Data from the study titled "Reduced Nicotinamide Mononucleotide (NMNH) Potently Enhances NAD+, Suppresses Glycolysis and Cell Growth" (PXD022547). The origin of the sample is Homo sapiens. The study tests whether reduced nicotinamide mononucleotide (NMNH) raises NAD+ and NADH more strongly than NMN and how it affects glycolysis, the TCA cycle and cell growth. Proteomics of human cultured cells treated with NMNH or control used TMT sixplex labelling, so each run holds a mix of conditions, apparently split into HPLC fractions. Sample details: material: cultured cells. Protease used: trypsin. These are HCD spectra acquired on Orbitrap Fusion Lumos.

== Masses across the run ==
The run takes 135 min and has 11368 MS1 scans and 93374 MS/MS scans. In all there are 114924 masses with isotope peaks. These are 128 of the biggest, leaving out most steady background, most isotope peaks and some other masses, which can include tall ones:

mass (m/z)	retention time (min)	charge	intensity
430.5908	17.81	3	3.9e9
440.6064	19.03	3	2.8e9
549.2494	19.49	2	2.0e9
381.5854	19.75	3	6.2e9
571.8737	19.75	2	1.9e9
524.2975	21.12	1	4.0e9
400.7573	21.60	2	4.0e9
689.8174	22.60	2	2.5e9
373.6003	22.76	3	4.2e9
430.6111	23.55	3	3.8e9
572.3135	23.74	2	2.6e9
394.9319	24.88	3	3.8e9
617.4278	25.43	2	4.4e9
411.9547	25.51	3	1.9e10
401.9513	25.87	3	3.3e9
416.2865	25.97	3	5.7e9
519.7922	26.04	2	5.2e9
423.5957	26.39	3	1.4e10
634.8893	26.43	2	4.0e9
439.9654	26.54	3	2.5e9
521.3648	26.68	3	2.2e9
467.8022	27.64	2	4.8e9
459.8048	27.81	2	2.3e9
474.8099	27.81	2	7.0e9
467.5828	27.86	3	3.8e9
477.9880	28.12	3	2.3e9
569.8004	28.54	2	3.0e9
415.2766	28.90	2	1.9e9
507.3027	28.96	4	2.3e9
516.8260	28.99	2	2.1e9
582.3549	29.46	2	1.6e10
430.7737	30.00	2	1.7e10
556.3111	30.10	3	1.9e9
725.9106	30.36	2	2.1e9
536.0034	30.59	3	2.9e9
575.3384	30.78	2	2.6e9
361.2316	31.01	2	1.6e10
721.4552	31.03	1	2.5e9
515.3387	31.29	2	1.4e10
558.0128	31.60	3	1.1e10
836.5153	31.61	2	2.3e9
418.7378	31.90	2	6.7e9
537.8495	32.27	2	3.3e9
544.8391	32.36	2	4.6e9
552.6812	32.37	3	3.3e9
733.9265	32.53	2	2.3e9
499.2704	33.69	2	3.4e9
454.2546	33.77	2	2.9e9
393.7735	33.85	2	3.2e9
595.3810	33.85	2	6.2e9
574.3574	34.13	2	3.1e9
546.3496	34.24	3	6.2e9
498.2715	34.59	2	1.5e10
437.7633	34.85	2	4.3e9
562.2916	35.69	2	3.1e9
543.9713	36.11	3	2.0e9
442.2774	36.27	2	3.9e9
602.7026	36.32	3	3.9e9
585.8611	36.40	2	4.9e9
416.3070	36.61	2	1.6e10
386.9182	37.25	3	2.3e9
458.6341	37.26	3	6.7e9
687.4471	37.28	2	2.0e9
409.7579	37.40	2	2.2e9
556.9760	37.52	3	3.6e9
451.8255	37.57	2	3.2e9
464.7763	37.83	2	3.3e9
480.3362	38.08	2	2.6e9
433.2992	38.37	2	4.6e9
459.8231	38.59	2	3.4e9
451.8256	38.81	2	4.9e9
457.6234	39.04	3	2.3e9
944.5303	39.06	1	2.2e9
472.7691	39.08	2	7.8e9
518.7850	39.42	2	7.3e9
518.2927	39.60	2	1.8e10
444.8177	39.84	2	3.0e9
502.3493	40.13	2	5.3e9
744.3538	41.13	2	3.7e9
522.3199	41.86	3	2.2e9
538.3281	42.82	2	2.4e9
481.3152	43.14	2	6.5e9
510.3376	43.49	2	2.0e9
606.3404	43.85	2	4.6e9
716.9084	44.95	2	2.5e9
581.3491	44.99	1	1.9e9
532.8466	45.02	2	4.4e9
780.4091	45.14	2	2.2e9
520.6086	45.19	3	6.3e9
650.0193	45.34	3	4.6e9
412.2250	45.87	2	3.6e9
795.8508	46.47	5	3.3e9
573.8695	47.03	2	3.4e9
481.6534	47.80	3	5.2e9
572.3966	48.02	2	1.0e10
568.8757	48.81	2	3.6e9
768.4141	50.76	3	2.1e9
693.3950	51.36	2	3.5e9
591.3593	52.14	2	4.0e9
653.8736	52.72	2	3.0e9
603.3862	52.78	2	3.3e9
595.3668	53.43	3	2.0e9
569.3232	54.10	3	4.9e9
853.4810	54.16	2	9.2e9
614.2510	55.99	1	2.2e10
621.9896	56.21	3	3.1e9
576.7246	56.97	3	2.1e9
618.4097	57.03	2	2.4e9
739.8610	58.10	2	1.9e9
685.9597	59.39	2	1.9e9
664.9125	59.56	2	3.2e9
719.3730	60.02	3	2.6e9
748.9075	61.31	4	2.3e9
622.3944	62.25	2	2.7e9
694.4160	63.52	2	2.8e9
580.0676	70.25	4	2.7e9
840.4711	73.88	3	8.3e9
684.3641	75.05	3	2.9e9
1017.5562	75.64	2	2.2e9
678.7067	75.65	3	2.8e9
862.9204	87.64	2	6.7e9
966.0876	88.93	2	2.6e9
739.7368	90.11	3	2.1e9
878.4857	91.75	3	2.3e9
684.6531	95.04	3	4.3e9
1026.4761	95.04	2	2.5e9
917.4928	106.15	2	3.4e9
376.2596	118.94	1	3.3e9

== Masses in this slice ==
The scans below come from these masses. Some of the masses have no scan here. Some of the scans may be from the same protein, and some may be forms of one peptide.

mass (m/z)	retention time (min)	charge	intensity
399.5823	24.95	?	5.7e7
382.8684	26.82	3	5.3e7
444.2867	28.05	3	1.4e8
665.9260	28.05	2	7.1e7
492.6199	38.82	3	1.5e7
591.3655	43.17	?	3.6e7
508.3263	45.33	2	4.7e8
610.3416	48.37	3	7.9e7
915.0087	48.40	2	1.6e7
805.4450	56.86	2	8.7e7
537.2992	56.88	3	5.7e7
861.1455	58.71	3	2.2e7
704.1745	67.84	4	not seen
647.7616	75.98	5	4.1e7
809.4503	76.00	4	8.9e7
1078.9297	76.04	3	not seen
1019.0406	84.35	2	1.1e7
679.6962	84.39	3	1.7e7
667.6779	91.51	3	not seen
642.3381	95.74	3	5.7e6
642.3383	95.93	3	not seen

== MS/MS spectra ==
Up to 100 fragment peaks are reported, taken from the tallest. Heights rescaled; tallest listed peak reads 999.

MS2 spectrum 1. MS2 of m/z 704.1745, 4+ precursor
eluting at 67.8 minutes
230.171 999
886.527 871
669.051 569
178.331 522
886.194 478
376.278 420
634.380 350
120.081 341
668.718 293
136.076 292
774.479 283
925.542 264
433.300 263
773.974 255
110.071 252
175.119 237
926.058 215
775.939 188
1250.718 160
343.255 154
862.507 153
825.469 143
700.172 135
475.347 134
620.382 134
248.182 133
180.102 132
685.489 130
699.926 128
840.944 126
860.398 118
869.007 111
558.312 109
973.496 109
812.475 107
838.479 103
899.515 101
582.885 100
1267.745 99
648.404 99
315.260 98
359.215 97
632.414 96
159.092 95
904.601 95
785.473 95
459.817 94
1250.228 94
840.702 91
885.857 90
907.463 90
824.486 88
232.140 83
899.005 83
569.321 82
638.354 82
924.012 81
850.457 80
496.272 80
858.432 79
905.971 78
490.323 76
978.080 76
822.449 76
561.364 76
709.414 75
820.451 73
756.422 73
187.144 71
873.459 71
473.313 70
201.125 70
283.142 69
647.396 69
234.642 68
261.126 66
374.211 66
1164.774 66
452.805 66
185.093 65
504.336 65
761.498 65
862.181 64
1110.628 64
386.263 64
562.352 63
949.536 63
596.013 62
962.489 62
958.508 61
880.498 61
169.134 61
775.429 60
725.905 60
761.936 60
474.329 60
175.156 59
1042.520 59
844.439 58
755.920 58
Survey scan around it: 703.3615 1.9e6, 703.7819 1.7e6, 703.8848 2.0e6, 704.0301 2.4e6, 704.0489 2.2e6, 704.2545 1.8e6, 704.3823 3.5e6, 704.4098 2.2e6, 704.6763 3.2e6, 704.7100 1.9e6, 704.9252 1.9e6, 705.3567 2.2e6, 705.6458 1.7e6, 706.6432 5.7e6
Best match: [TMT6plex]-LFAK[TMT6plex]YGEPGEVFINK[TMT6plex]GK[TMT6plex], 99%
From: Splicing factor, proline- and glutamine-rich (SFPQ, P23246)
Peak identities: imm F at 120.081, imm Y at 136.076, tag ion at 230.171, a1 at 315.260, b1 at 343.255, y1 at 376.278, y2 at 433.300, y4++ at 452.805, b4++ at 459.817, b2 at 490.323, b3 at 561.364, y6++ at 582.885, y7++ at 632.414, b7++ at 634.380, prec-NH3++++ at 699.926, prec-NH3++++ isotope at 700.172, y10++ at 773.974, y10++ isotope at 774.479, b10++ at 775.939, y16+++ at 824.486, b11++ at 825.469, b12++ at 899.005, y4 at 904.601, b7-NH3 at 1250.718, b7 at 1267.745

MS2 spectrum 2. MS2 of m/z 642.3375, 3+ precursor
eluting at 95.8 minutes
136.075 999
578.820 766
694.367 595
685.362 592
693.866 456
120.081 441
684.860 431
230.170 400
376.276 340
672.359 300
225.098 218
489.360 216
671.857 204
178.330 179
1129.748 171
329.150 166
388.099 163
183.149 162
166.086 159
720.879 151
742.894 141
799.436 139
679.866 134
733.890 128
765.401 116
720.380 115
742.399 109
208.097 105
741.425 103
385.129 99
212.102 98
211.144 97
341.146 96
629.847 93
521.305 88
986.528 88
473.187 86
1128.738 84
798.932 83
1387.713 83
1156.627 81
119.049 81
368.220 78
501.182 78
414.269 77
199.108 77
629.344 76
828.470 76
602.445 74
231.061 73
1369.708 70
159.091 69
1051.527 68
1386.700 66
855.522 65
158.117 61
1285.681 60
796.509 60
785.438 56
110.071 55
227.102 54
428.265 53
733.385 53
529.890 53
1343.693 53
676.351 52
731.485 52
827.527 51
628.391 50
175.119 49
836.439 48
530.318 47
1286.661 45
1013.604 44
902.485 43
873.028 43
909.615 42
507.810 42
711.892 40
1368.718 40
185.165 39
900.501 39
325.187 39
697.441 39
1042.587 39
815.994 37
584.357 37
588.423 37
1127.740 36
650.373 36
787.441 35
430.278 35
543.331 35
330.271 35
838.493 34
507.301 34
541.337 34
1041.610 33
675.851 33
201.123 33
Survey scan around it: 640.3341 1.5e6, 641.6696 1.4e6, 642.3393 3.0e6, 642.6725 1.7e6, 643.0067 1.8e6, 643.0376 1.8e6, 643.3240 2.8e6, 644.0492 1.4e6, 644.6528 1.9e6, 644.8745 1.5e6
Best match: [TMT6plex]-RLENIWDETPLYF, 99%
From: NAD(P)H dehydrogenase [quinone] 1 (NQO1, P15559)
Peak identities: imm F at 120.081, imm Y at 136.075, imm W at 159.091, y1 at 166.086, int PL-CO at 183.149, int TP at 199.108, int PL at 211.144, tag ion at 230.170, y2 at 329.150, b5++ at 428.265, b6++ at 521.305, b7++ at 578.820, b3 at 628.391, b9-H2O++ at 684.860, b9-NH3++ at 685.362, b9++ at 693.866, b9++ isotope at 694.367, b10-H2O++ at 733.385, b10++ at 742.399, b10++ isotope at 742.894, b11++ at 798.932, b11++ isotope at 799.436, a5 at 827.527, b5-NH3 at 838.493, b5 at 855.522, a6 at 1013.604, b6 at 1041.610, b7 at 1156.627, b8 at 1285.681, b9-H2O at 1368.718, b9-NH3 at 1369.708, b9 at 1386.700, b9 isotope at 1387.713

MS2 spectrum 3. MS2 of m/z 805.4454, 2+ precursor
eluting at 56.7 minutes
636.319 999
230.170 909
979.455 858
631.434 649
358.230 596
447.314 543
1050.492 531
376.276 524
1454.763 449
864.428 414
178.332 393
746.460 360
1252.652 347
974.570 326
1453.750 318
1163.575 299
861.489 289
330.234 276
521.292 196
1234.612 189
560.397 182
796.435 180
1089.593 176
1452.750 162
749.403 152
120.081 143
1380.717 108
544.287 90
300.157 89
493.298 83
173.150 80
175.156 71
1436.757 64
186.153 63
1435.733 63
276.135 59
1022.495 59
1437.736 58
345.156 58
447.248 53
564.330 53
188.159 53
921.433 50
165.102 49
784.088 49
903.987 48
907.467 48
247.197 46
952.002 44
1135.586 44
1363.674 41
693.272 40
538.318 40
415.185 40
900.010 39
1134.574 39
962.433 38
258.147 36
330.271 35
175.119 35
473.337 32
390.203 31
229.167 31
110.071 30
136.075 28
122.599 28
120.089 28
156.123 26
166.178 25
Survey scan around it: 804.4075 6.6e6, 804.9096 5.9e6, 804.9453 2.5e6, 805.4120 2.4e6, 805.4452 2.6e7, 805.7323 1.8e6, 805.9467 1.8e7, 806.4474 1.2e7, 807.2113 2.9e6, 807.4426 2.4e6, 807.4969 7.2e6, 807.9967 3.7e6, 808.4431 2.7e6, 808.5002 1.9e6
Best match: [TMT6plex]-QYDIDDAIAK[TMT6plex], 99%
From: Plectin (PLEC, Q15149)
Peak identities: imm Y at 136.075, tag ion at 230.170, int DAI at 300.157, a1 at 330.234, b1 at 358.230, y1 at 376.276, int IDDA at 415.185, y2 at 447.314, a2 at 493.298, b2 at 521.292, y3 at 560.397, y4 at 631.434, b3 at 636.319, y5 at 746.460, b4 at 749.403, prec-H2O++ at 796.435, y6 at 861.489, b5 at 864.428, b6-NH3 at 962.433, y7 at 974.570, b6 at 979.455, a7 at 1022.495, b7 at 1050.492, y8 at 1089.593, a8 at 1135.586, b8 at 1163.575, b9 at 1234.612, y9 at 1252.652

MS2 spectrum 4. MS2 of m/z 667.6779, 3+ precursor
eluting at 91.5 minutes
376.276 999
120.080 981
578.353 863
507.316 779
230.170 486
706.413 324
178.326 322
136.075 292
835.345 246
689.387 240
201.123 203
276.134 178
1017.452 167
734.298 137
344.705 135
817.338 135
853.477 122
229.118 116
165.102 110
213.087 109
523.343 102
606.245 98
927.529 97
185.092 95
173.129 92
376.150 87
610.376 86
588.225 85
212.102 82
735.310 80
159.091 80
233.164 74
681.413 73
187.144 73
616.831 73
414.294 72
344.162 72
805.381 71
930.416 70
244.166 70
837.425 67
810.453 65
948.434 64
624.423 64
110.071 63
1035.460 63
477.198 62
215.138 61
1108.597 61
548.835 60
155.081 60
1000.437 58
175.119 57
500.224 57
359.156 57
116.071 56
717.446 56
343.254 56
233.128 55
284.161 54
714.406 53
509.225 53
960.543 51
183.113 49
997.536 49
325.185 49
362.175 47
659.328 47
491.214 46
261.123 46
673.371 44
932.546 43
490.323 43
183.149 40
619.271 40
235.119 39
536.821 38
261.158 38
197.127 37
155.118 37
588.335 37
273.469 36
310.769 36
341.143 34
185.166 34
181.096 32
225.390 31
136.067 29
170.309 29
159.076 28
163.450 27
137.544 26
Best match: DPYTEQTISLFQAMK[TMT6plex], 99%
From: Plectin (PLEC, Q15149)
Peak identities: imm F at 120.080, imm Y at 136.075, int IS-CO at 173.129, int IS-H2O at 183.113, a2 at 185.092, int TI-CO at 187.144, int TI-H2O at 197.127, int IS at 201.123, b2 at 213.087, int TI at 215.138, tag ion at 230.170, int PY-CO at 233.128, int LF-CO at 233.164, int PY at 261.123, int LF at 261.158, int FQ at 276.134, int TEQ-H2O at 341.143, int TEQ at 359.156, b3 at 376.150, y1 at 376.276, b4 at 477.198, int PYTE at 491.214, y2 at 507.316, y3 at 578.353, b5-H2O at 588.225, b5 at 606.245, int PYTEQ at 619.271, y4-NH3 at 689.387, y4 at 706.413, b6 at 734.298, b7-H2O at 817.338, b7 at 835.345, y5 at 853.477, b8-H2O at 930.416, b8 at 948.434, b9-H2O at 1017.452, b9 at 1035.460

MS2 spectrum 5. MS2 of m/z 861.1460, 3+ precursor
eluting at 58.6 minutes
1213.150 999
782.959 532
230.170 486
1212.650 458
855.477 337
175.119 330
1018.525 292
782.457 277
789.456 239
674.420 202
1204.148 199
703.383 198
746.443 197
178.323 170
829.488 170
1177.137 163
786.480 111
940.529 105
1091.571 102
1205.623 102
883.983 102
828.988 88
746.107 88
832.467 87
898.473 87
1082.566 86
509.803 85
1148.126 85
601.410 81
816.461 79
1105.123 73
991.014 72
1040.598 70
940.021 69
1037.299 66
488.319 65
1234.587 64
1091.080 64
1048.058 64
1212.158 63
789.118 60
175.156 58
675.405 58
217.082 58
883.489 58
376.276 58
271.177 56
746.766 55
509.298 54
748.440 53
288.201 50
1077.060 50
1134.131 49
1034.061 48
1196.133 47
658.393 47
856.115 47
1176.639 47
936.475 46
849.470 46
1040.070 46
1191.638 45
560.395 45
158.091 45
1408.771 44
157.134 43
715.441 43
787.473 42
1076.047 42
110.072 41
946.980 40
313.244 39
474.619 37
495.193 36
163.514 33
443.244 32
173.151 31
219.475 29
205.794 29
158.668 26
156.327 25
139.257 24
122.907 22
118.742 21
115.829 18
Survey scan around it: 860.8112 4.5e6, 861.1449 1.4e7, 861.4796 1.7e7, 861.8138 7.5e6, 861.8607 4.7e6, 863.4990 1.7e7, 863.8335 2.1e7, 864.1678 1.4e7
Best match: SEEK[TMT6plex]ISDSEGFK[TMT6plex]ANLSLLR, 99%
From: Splicing factor, proline- and glutamine-rich (SFPQ, P23246)
Peak identities: y1-NH3 at 158.091, y1 at 175.119, b2 at 217.082, tag ion at 230.170, y2-NH3 at 271.177, y2 at 288.201, b6-H2O++ at 443.244, y4 at 488.319, y5 at 601.410, y10++ at 674.420, b4 at 703.383, y6 at 715.441, y16+++ at 746.107, y16+++ isotope at 746.443, y12++ at 782.457, y7 at 786.480, y17+++ at 789.118, b5 at 816.461, prec-NH3+++ at 855.477, y14++ at 883.489, y14++ isotope at 883.983, b12++ at 898.473, y15++ at 940.021, y15++ isotope at 940.529, b14++ at 991.014, b7 at 1018.525, b16-NH3++ at 1082.566, b16++ at 1091.080, b18++ at 1204.148, b9 at 1234.587

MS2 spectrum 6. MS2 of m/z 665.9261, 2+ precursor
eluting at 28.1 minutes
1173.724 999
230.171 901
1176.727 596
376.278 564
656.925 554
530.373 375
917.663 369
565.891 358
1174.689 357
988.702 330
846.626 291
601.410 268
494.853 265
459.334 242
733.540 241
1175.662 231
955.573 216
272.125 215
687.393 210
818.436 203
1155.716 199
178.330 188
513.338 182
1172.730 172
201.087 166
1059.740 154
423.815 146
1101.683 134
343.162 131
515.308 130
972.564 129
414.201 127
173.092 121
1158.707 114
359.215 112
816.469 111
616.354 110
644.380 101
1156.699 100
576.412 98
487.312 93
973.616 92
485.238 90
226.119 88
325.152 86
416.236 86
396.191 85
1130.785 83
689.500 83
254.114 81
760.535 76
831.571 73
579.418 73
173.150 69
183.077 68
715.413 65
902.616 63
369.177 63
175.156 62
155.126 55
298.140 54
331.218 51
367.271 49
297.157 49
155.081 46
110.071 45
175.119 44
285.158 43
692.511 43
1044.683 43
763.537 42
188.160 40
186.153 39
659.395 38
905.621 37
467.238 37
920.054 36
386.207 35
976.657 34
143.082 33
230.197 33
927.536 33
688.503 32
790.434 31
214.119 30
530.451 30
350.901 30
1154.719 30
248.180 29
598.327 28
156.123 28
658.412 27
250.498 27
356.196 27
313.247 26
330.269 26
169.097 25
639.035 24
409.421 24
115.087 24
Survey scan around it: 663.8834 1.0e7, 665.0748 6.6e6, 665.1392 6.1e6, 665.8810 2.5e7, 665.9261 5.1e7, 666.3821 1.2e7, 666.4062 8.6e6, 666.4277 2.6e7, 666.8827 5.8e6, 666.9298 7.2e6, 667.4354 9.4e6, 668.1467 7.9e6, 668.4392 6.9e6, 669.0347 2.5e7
Best match: EAAAAALK[TMT6plex]K[TMT6plex], 99%
From: NAD(P)H dehydrogenase [quinone] 1 (NQO1, P15559)
Peak identities: int AA-CO at 115.087, int AA at 143.082, a2 at 173.092, b2-H2O at 183.077, b2 at 201.087, int AAA at 214.119, tag ion at 230.171, b3-H2O at 254.114, b3 at 272.125, int AAAA at 285.158, b4-H2O at 325.152, b4 at 343.162, y1 at 376.278, a5 at 386.207, b5-H2O at 396.191, b5 at 414.201, y4++ at 459.334, b6 at 485.238, y5++ at 494.853, y6++ at 530.373, y7++ at 565.891, b7 at 598.327, y8++ at 601.410, prec-H2O++ at 656.925, y2 at 733.540, y3 at 846.626, y4 at 917.663, b8 at 955.573, y5 at 988.702, y6 at 1059.740, y7 at 1130.785

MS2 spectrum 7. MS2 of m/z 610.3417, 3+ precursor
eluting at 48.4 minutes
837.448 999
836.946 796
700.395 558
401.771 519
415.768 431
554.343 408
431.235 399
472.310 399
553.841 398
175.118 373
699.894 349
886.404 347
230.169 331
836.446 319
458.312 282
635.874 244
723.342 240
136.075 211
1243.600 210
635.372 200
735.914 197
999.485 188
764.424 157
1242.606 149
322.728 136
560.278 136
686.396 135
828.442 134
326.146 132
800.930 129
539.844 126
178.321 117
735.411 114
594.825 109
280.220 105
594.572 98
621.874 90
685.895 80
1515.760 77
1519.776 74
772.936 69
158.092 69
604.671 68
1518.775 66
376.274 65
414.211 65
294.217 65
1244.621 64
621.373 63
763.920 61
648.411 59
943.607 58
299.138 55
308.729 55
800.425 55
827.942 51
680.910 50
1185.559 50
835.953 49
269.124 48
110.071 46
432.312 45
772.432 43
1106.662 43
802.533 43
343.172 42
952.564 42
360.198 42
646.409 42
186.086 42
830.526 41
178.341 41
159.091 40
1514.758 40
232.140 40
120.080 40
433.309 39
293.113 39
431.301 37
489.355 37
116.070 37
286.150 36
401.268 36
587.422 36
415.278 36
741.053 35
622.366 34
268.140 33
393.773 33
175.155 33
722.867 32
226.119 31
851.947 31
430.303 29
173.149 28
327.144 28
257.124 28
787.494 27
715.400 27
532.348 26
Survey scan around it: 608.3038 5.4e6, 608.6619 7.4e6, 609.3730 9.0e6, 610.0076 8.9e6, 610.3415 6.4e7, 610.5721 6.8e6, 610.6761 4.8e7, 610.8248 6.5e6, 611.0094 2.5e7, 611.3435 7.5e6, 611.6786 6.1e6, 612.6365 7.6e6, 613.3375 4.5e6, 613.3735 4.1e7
Best match: [TMT6plex]-K[TMT6plex]GWLYYEAGQR, 99%
From: Plectin (PLEC, Q15149)
Peak identities: imm Y at 136.075, y1-NH3 at 158.092, imm W at 159.091, y1 at 175.118, tag ion at 230.169, int AGQ at 257.124, y2-NH3 at 286.150, b1++ at 294.217, b2++ at 322.728, y3-NH3 at 343.172, y3 at 360.198, y4-NH3 at 414.211, b3++ at 415.768, y4 at 431.235, b4++ at 472.310, b5++ at 553.841, b5++ isotope at 554.343, y5 at 560.278, b1 at 587.422, prec-NH3+++ at 604.671, b6++ at 635.372, b6++ isotope at 635.874, b7++ at 699.894, b7++ isotope at 700.395, y6 at 723.342, b8++ at 735.411, b8++ isotope at 735.914, b9++ at 763.920, a3 at 802.533, b3 at 830.526, y7 at 886.404, b4 at 943.607, y8 at 999.485, y9 at 1185.559

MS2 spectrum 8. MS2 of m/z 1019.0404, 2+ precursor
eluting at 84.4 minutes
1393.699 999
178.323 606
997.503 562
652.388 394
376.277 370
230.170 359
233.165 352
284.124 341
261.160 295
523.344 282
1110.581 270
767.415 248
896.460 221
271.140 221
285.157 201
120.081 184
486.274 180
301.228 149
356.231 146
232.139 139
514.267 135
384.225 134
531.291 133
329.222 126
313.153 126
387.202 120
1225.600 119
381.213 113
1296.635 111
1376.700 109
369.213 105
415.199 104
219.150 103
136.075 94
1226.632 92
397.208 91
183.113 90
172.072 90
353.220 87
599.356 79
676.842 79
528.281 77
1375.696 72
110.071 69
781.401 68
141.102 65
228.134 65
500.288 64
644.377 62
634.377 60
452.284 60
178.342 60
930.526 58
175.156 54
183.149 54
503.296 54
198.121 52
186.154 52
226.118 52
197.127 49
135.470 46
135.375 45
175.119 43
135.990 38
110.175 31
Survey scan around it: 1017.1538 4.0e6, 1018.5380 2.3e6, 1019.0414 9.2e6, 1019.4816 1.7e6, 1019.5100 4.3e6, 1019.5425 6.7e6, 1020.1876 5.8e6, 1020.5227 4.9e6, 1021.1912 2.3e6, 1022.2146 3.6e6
Best match: LFVGNLPADITEDEFK[TMT6plex], 99%
From: Splicing factor, proline- and glutamine-rich (SFPQ, P23246)
Peak identities: imm F at 120.081, int GN at 172.072, int NL at 228.134, tag ion at 230.170, a2 at 233.165, b2 at 261.160, int VGN at 271.140, int PAD at 284.124, int GNL at 285.157, y1 at 376.277, int VGNL at 384.225, int LPAD at 397.208, a5 at 503.296, b5-NH3 at 514.267, y2 at 523.344, b5 at 531.291, y3-H2O at 634.377, b6 at 644.377, y3 at 652.388, y4 at 767.415, y5 at 896.460, y6 at 997.503, y7 at 1110.581, y8 at 1225.600, y9 at 1296.635, y10-H2O at 1375.696, y10-NH3 at 1376.700, y10 at 1393.699

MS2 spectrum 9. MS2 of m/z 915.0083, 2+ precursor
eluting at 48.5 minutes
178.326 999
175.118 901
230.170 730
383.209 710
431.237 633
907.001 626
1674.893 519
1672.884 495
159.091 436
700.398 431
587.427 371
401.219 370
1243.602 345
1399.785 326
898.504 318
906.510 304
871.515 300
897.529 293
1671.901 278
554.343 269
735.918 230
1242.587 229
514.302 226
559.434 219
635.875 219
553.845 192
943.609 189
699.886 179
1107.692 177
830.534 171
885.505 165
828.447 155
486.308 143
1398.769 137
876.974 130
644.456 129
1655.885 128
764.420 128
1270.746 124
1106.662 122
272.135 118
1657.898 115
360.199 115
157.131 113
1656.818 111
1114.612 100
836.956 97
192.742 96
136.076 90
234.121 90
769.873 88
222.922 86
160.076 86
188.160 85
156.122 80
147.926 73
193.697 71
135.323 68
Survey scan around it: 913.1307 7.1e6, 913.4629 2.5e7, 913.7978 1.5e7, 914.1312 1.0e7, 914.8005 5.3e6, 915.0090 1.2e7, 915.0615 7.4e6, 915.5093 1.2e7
Same neutral mass as scan 7, in a different charge state and at about the same time. Shared peaks include scan 7's b1, b3, b4, b5++, b7++, y1, y3 and y4.
Best match: [TMT6plex]-K[TMT6plex]GWLYYEAGQR, 99%
From: Plectin (PLEC, Q15149)
Peak identities: imm Y at 136.076, imm W at 159.091, y1 at 175.118, tag ion at 230.170, y5-NH3++ at 272.135, y3 at 360.199, y4 at 431.237, b5++ at 553.845, a1 at 559.434, b1 at 587.427, b2 at 644.456, b7++ at 699.886, b3 at 830.534, prec-NH3++ at 906.510, b4 at 943.609, b5 at 1106.662, y10 at 1242.587, b7 at 1398.769

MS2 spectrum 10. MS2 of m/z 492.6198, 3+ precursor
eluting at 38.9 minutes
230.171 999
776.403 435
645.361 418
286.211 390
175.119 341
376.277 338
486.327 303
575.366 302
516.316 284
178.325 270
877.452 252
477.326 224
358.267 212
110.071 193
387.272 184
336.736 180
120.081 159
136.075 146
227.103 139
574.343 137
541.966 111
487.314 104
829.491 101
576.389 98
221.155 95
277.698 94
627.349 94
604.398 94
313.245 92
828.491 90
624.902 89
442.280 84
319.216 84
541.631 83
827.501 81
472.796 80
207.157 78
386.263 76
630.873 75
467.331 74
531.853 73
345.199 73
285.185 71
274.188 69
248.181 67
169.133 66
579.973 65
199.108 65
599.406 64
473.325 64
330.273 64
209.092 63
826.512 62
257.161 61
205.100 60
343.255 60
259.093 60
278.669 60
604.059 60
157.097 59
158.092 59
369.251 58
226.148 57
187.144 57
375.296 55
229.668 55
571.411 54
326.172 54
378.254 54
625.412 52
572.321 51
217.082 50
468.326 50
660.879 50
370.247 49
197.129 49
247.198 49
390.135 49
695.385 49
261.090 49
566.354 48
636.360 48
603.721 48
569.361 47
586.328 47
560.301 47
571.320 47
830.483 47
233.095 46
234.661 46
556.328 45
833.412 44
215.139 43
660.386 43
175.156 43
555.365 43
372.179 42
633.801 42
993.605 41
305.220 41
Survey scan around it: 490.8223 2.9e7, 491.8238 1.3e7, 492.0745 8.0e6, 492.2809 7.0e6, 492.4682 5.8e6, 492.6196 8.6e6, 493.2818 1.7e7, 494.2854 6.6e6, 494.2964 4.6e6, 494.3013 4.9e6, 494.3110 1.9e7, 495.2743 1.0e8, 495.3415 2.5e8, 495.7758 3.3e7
Best match: K[TMT6plex]QITMEELVR, 75%; else [TMT6plex]-KQITMEELVR, 25%
The fragments leave the site open.
From: Plectin (PLEC, Q15149)
Peak identities, assuming the first: y1-NH3 at 158.092, y1 at 175.119, tag ion at 230.171, b2-H2O++ at 234.661, y2-NH3 at 257.161, y2 at 274.188, a1 at 330.273, y3-NH3 at 370.247, int EEL at 372.179, y3 at 387.272, int MEE at 390.135, b2 at 486.327, y4 at 516.316, a3 at 571.411, b3 at 599.406, y5-H2O at 627.349, y5 at 645.361, y6 at 776.403, y7 at 877.452

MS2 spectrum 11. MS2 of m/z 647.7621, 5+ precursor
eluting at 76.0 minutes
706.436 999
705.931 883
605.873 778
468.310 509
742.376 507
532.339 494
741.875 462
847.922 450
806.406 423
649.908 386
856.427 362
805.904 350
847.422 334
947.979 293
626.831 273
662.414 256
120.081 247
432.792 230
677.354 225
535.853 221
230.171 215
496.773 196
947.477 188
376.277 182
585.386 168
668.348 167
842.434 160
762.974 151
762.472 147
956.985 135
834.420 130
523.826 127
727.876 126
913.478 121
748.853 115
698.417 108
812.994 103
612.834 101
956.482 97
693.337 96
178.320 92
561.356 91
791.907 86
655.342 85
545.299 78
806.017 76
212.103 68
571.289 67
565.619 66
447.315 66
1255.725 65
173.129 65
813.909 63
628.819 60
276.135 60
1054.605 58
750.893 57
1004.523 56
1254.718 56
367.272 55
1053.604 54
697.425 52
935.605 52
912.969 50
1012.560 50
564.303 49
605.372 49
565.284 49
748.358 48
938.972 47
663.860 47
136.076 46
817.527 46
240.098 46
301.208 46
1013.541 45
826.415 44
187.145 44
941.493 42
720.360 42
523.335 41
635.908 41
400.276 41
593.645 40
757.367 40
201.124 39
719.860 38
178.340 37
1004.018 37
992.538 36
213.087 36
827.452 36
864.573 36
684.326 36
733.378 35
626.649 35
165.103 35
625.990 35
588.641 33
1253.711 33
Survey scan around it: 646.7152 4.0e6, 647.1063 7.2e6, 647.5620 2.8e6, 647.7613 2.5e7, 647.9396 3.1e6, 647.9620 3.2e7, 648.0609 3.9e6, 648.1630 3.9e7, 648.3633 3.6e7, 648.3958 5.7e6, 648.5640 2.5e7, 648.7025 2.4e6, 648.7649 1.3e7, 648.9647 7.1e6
Best match: [TMT6plex]-AVTGYRDPYTEQTISLFQAMK[TMT6plex]K[TMT6plex], 99%
From: Plectin (PLEC, Q15149)
Peak identities: imm F at 120.081, imm Y at 136.076, int VT-CO at 173.129, int VT at 201.124, int DP at 213.087, tag ion at 230.171, int FQ at 276.135, b1 at 301.208, y2++ at 367.272, y1 at 376.277, b2 at 400.276, y3++ at 432.792, y4++ at 468.310, b7++ at 496.773, y5-NH3++ at 523.826, y5++ at 532.339, b8++ at 545.299, y6++ at 605.873, b9++ at 626.831, y7++ at 662.414, b10-H2O++ at 668.348, b10++ at 677.354, y8-NH3++ at 697.425, y8++ at 705.931, y8++ isotope at 706.436, b11++ at 741.875, b11++ isotope at 742.376, y9++ at 762.472, y9++ isotope at 762.974, b12++ at 805.904, b12++ isotope at 806.406, y10++ at 812.994, b13-H2O++ at 847.422, b13-NH3++ at 847.922, b13++ at 856.427, y3 at 864.573, b14++ at 912.969, y4 at 935.605, b15-H2O++ at 947.477, b15-NH3++ at 947.979, b15++ at 956.482, b15++ isotope at 956.985, b7 at 992.538, b16-H2O++ at 1004.018, b16-NH3++ at 1004.523

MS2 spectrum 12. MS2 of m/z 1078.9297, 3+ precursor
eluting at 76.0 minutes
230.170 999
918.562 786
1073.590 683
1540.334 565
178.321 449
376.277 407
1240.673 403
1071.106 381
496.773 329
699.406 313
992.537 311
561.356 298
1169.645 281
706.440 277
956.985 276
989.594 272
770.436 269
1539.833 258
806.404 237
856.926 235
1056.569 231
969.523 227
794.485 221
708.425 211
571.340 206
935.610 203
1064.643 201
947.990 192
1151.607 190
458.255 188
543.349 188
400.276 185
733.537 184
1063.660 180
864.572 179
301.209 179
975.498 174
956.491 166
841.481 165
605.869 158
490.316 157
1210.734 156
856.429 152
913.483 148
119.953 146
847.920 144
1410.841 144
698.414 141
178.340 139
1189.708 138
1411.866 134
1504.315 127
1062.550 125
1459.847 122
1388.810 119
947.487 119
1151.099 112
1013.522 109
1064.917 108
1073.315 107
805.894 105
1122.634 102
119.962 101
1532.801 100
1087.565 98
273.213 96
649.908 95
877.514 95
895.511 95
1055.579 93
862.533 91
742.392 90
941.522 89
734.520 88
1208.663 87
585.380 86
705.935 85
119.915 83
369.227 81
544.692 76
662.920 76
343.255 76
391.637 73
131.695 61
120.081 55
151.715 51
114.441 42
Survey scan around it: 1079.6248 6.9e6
Same neutral mass as scan 11, at another charge and at about the same time. The peaks in common include that scan's b12++, b13++, b15++, y1, y3, y4, y6++ and y8++.
Best match: [TMT6plex]-AVTGYRDPYTEQTISLFQAMK[TMT6plex]K[TMT6plex], 99%
From: Plectin (PLEC, Q15149)
Peak identities: imm F at 120.081, tag ion at 230.170, a1 at 273.213, b1 at 301.209, y1 at 376.277, b2 at 400.276, b7++ at 496.773, y6++ at 605.869, y8++ at 705.935, y2 at 733.537, b12++ at 805.894, b13-NH3++ at 847.920, b13++ at 856.429, b13++ isotope at 856.926, y3 at 864.572, b6 at 877.514, y4 at 935.610, b15-H2O++ at 947.487, b15-NH3++ at 947.990, b15++ at 956.491, b15++ isotope at 956.985, b7-NH3 at 975.498, b7 at 992.537, y5 at 1063.660, y14++ at 1073.590, y6 at 1210.734, y8 at 1410.841

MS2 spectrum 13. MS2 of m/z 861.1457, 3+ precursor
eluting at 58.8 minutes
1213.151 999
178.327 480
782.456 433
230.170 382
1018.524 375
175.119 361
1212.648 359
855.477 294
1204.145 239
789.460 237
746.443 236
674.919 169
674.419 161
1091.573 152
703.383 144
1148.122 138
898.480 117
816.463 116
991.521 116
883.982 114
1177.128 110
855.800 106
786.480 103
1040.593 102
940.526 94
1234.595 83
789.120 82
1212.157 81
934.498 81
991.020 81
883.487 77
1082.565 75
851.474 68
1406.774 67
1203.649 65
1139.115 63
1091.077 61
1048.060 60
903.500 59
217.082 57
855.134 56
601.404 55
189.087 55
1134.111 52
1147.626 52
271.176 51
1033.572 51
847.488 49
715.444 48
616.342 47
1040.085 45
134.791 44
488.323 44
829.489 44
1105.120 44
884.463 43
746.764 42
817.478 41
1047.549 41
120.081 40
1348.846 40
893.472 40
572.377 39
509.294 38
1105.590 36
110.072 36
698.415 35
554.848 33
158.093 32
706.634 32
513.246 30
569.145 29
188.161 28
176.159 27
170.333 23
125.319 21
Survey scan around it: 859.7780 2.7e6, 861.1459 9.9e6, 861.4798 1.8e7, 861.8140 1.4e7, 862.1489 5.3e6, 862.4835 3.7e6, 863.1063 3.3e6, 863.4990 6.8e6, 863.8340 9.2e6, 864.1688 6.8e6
The same precursor as scan 5 and at about the same time. Recurring here: that scan's y4, y5, y6, y7, y10++, y12++, y14++ and y17+++.
Best match: SEEK[TMT6plex]ISDSEGFK[TMT6plex]ANLSLLR, 99%
From: Splicing factor, proline- and glutamine-rich (SFPQ, P23246)
Peak identities: imm F at 120.081, y1-NH3 at 158.093, y1 at 175.119, a2 at 189.087, b2 at 217.082, tag ion at 230.170, y2-NH3 at 271.176, y4 at 488.323, y8++ at 572.377, y5 at 601.404, y10++ at 674.419, y10++ isotope at 674.919, y6-NH3 at 698.415, b4 at 703.383, y6 at 715.444, y12++ at 782.456, y7 at 786.480, y17+++ at 789.120, b5 at 816.463, prec-H2O+++ at 855.134, prec-NH3+++ at 855.477, y14++ at 883.487, y14++ isotope at 883.982, b12++ at 898.480, b6 at 903.500, b14++ at 991.020, b14++ isotope at 991.521, b7 at 1018.524, b15++ at 1047.549, b15++ isotope at 1048.060, b16-NH3++ at 1082.565, b16++ at 1091.077, b16++ isotope at 1091.573, b17-NH3++ at 1139.115, b17++ at 1147.626, b17++ isotope at 1148.122, b18++ at 1204.145, b9 at 1234.595

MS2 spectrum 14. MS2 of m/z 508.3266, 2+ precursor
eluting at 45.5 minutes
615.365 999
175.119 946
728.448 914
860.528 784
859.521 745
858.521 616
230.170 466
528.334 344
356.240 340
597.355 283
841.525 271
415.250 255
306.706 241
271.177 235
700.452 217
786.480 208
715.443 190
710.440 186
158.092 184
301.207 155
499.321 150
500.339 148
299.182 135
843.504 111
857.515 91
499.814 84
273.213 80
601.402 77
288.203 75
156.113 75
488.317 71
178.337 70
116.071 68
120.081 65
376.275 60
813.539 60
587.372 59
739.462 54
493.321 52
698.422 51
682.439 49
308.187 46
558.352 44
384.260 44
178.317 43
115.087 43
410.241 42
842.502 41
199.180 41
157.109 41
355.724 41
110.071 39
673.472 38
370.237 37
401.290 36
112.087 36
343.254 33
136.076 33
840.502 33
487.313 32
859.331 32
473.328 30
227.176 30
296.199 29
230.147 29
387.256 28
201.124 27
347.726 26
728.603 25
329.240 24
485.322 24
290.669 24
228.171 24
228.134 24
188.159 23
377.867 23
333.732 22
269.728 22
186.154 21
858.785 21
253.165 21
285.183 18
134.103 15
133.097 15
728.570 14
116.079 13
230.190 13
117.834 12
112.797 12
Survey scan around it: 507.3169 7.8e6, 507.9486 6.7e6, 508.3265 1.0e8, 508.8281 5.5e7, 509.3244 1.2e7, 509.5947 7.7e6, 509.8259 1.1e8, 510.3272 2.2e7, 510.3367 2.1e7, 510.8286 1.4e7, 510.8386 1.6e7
Against scan 13, the neutral mass is about 1565.78 Da lighter. Recurring here: scan 13's y1, y4, y5 and y6.
Best match: [TMT6plex]-ANLSLLR, 99%
From: Splicing factor, proline- and glutamine-rich (SFPQ, P23246)
Peak identities: imm R-NH3 at 112.087, y1-H2O at 157.109, y1-NH3 at 158.092, y1 at 175.119, int LL-CO at 199.180, int LS at 201.124, int LL at 227.176, int NL at 228.134, tag ion at 230.170, y2-NH3 at 271.177, a1 at 273.213, y2 at 288.203, b1 at 301.207, y3-NH3 at 384.260, a2 at 387.256, y3 at 401.290, b2 at 415.250, y4 at 488.317, prec-H2O++ at 499.321, prec-NH3++ at 499.814, a3 at 500.339, b3 at 528.334, a4 at 587.372, b4-H2O at 597.355, y5 at 601.402, b4 at 615.365, y6-NH3 at 698.422, a5 at 700.452, b5-H2O at 710.440, y6 at 715.443, b5 at 728.448, a6 at 813.539, b6 at 841.525

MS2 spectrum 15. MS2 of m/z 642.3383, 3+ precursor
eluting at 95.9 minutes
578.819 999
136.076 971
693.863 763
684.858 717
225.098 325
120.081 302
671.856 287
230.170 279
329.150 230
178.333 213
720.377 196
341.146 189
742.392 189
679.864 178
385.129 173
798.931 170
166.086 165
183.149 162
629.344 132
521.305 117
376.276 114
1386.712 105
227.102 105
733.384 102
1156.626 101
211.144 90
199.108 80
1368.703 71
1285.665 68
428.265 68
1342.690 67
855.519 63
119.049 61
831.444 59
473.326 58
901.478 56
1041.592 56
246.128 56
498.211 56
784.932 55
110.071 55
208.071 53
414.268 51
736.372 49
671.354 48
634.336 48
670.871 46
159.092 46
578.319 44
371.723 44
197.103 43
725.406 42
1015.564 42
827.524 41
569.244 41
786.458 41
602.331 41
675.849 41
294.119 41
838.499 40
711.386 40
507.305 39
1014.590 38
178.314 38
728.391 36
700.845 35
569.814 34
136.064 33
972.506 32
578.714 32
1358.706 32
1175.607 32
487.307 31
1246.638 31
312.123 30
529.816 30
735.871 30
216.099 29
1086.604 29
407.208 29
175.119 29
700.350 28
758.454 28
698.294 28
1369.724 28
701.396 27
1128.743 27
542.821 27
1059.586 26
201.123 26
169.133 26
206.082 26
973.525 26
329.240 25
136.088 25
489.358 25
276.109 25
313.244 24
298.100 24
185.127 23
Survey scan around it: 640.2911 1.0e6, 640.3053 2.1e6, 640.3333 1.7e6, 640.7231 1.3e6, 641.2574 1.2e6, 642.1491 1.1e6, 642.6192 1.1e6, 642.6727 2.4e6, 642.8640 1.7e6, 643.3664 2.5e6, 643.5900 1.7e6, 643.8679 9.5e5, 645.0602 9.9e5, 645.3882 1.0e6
Same precursor as scan 2 and at about the same time. The peaks in common include that scan's b7++, b8, b9, b9++, b10++, b11++, y1 and y2.
Best match: [TMT6plex]-RLENIWDETPLYF, 99%
From: NAD(P)H dehydrogenase [quinone] 1 (NQO1, P15559)
Peak identities: imm F at 120.081, imm Y at 136.076, imm W at 159.092, y1 at 166.086, int PL-CO at 183.149, int TP at 199.108, int PL at 211.144, tag ion at 230.170, y2 at 329.150, b4++ at 371.723, b5++ at 428.265, b6++ at 521.305, b7-H2O++ at 569.814, b7++ at 578.819, b8-H2O++ at 634.336, b9-H2O++ at 684.858, b9++ at 693.863, b4-NH3 at 725.406, b10-H2O++ at 733.384, b10++ at 742.392, b11++ at 798.931, a5 at 827.524, b5-NH3 at 838.499, b5 at 855.519, b6 at 1041.592, b7 at 1156.626, b8 at 1285.665, b9-H2O at 1368.703, b9 at 1386.712

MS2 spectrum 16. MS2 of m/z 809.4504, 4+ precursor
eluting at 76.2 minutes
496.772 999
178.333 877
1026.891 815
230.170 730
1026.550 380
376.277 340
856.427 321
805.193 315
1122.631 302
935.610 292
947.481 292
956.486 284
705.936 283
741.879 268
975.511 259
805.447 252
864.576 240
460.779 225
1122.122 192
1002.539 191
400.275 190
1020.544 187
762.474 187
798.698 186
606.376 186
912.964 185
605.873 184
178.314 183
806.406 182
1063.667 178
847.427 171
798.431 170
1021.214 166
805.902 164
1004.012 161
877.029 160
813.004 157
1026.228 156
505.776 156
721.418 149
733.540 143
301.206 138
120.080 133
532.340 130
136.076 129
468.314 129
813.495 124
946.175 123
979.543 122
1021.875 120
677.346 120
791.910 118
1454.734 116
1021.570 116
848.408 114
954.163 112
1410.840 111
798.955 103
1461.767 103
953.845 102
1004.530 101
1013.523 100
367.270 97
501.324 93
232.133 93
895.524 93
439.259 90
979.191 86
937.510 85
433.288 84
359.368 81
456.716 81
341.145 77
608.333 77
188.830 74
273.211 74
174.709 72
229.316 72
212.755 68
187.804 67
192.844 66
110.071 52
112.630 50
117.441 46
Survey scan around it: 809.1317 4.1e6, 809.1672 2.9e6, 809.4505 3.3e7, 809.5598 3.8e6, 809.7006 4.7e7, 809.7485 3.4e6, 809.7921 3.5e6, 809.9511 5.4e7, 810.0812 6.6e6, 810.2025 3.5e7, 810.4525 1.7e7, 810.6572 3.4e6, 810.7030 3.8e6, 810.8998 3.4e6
The same neutral mass as scan 11, in a different charge state and at about the same time. The peaks in common include that scan's y3, y4, y4++, y5++, y6++, y8++, y9++ and y10++.
Best match: [TMT6plex]-AVTGYRDPYTEQTISLFQAMK[TMT6plex]K[TMT6plex], 99%
From: Plectin (PLEC, Q15149)
Peak identities: imm F at 120.080, imm Y at 136.076, tag ion at 230.170, a1 at 273.211, b1 at 301.206, y2++ at 367.270, y1 at 376.277, b2 at 400.275, b6++ at 439.259, y4++ at 468.314, b7++ at 496.772, b3 at 501.324, y5++ at 532.340, y6++ at 605.873, y6++ isotope at 606.376, b10++ at 677.346, y8++ at 705.936, b5 at 721.418, y2 at 733.540, b11++ at 741.879, y9++ at 762.474, prec-NH3++++ at 805.193, prec-NH3++++ isotope at 805.447, b12++ at 805.902, b12++ isotope at 806.406, y10++ at 813.004, b13-H2O++ at 847.427, b13++ at 856.427, y3 at 864.576, y11++ at 877.029, b14++ at 912.964, y4 at 935.610, b15-H2O++ at 947.481, b21+++ at 953.845, b15++ at 956.486, b7-NH3 at 975.511, b16-H2O++ at 1004.012, b16-NH3++ at 1004.530, y5 at 1063.667, y15++ at 1122.122, y15++ isotope at 1122.631, y8 at 1410.840

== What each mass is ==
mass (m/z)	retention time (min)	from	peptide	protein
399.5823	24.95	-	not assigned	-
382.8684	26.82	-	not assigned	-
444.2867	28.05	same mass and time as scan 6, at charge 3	EAAAAALK[TMT6plex]K[TMT6plex]	NQO1
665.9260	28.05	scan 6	EAAAAALK[TMT6plex]K[TMT6plex]	NQO1
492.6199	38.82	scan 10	K[TMT6plex]QITMEELVR (site uncertain)	PLEC
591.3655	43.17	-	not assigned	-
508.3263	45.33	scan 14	[TMT6plex]-ANLSLLR	SFPQ
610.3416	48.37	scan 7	[TMT6plex]-K[TMT6plex]GWLYYEAGQR	PLEC
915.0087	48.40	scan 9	[TMT6plex]-K[TMT6plex]GWLYYEAGQR	PLEC
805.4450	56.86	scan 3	[TMT6plex]-QYDIDDAIAK[TMT6plex]	PLEC
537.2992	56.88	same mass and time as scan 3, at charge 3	[TMT6plex]-QYDIDDAIAK[TMT6plex]	PLEC
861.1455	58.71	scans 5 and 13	SEEK[TMT6plex]ISDSEGFK[TMT6plex]ANLSLLR	SFPQ
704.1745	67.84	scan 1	[TMT6plex]-LFAK[TMT6plex]YGEPGEVFINK[TMT6plex]GK[TMT6plex]	SFPQ
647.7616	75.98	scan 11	[TMT6plex]-AVTGYRDPYTEQTISLFQAMK[TMT6plex]K[TMT6plex]	PLEC
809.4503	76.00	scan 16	[TMT6plex]-AVTGYRDPYTEQTISLFQAMK[TMT6plex]K[TMT6plex]	PLEC
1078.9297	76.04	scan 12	[TMT6plex]-AVTGYRDPYTEQTISLFQAMK[TMT6plex]K[TMT6plex]	PLEC
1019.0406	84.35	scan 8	LFVGNLPADITEDEFK[TMT6plex]	SFPQ
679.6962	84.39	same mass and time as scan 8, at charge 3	LFVGNLPADITEDEFK[TMT6plex]	SFPQ
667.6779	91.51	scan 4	DPYTEQTISLFQAMK[TMT6plex]	PLEC
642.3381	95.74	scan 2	[TMT6plex]-RLENIWDETPLYF	NQO1
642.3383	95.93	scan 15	[TMT6plex]-RLENIWDETPLYF	NQO1

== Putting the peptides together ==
- Scans 1, 5, 8, 13 and 14: 4 peptides of Splicing factor, proline- and glutamine-rich (SFPQ, P23246). These scans cover residues 268-286, 299-314 and 316-332 of its 707 residues.
- Scans 2, 6 and 15: 2 peptides of NAD(P)H dehydrogenase [quinone] 1 (NQO1, P15559). These scans cover residues 24-32 and 211-223 of its 274 residues.
- Scans 3, 4, 7, 9, 10, 11, 12 and 16: 5 peptides of Plectin (PLEC, Q15149). These scans cover residues 3904-3925, 4027-4036, 4339-4348 and 4513-4523 of its 4684 residues.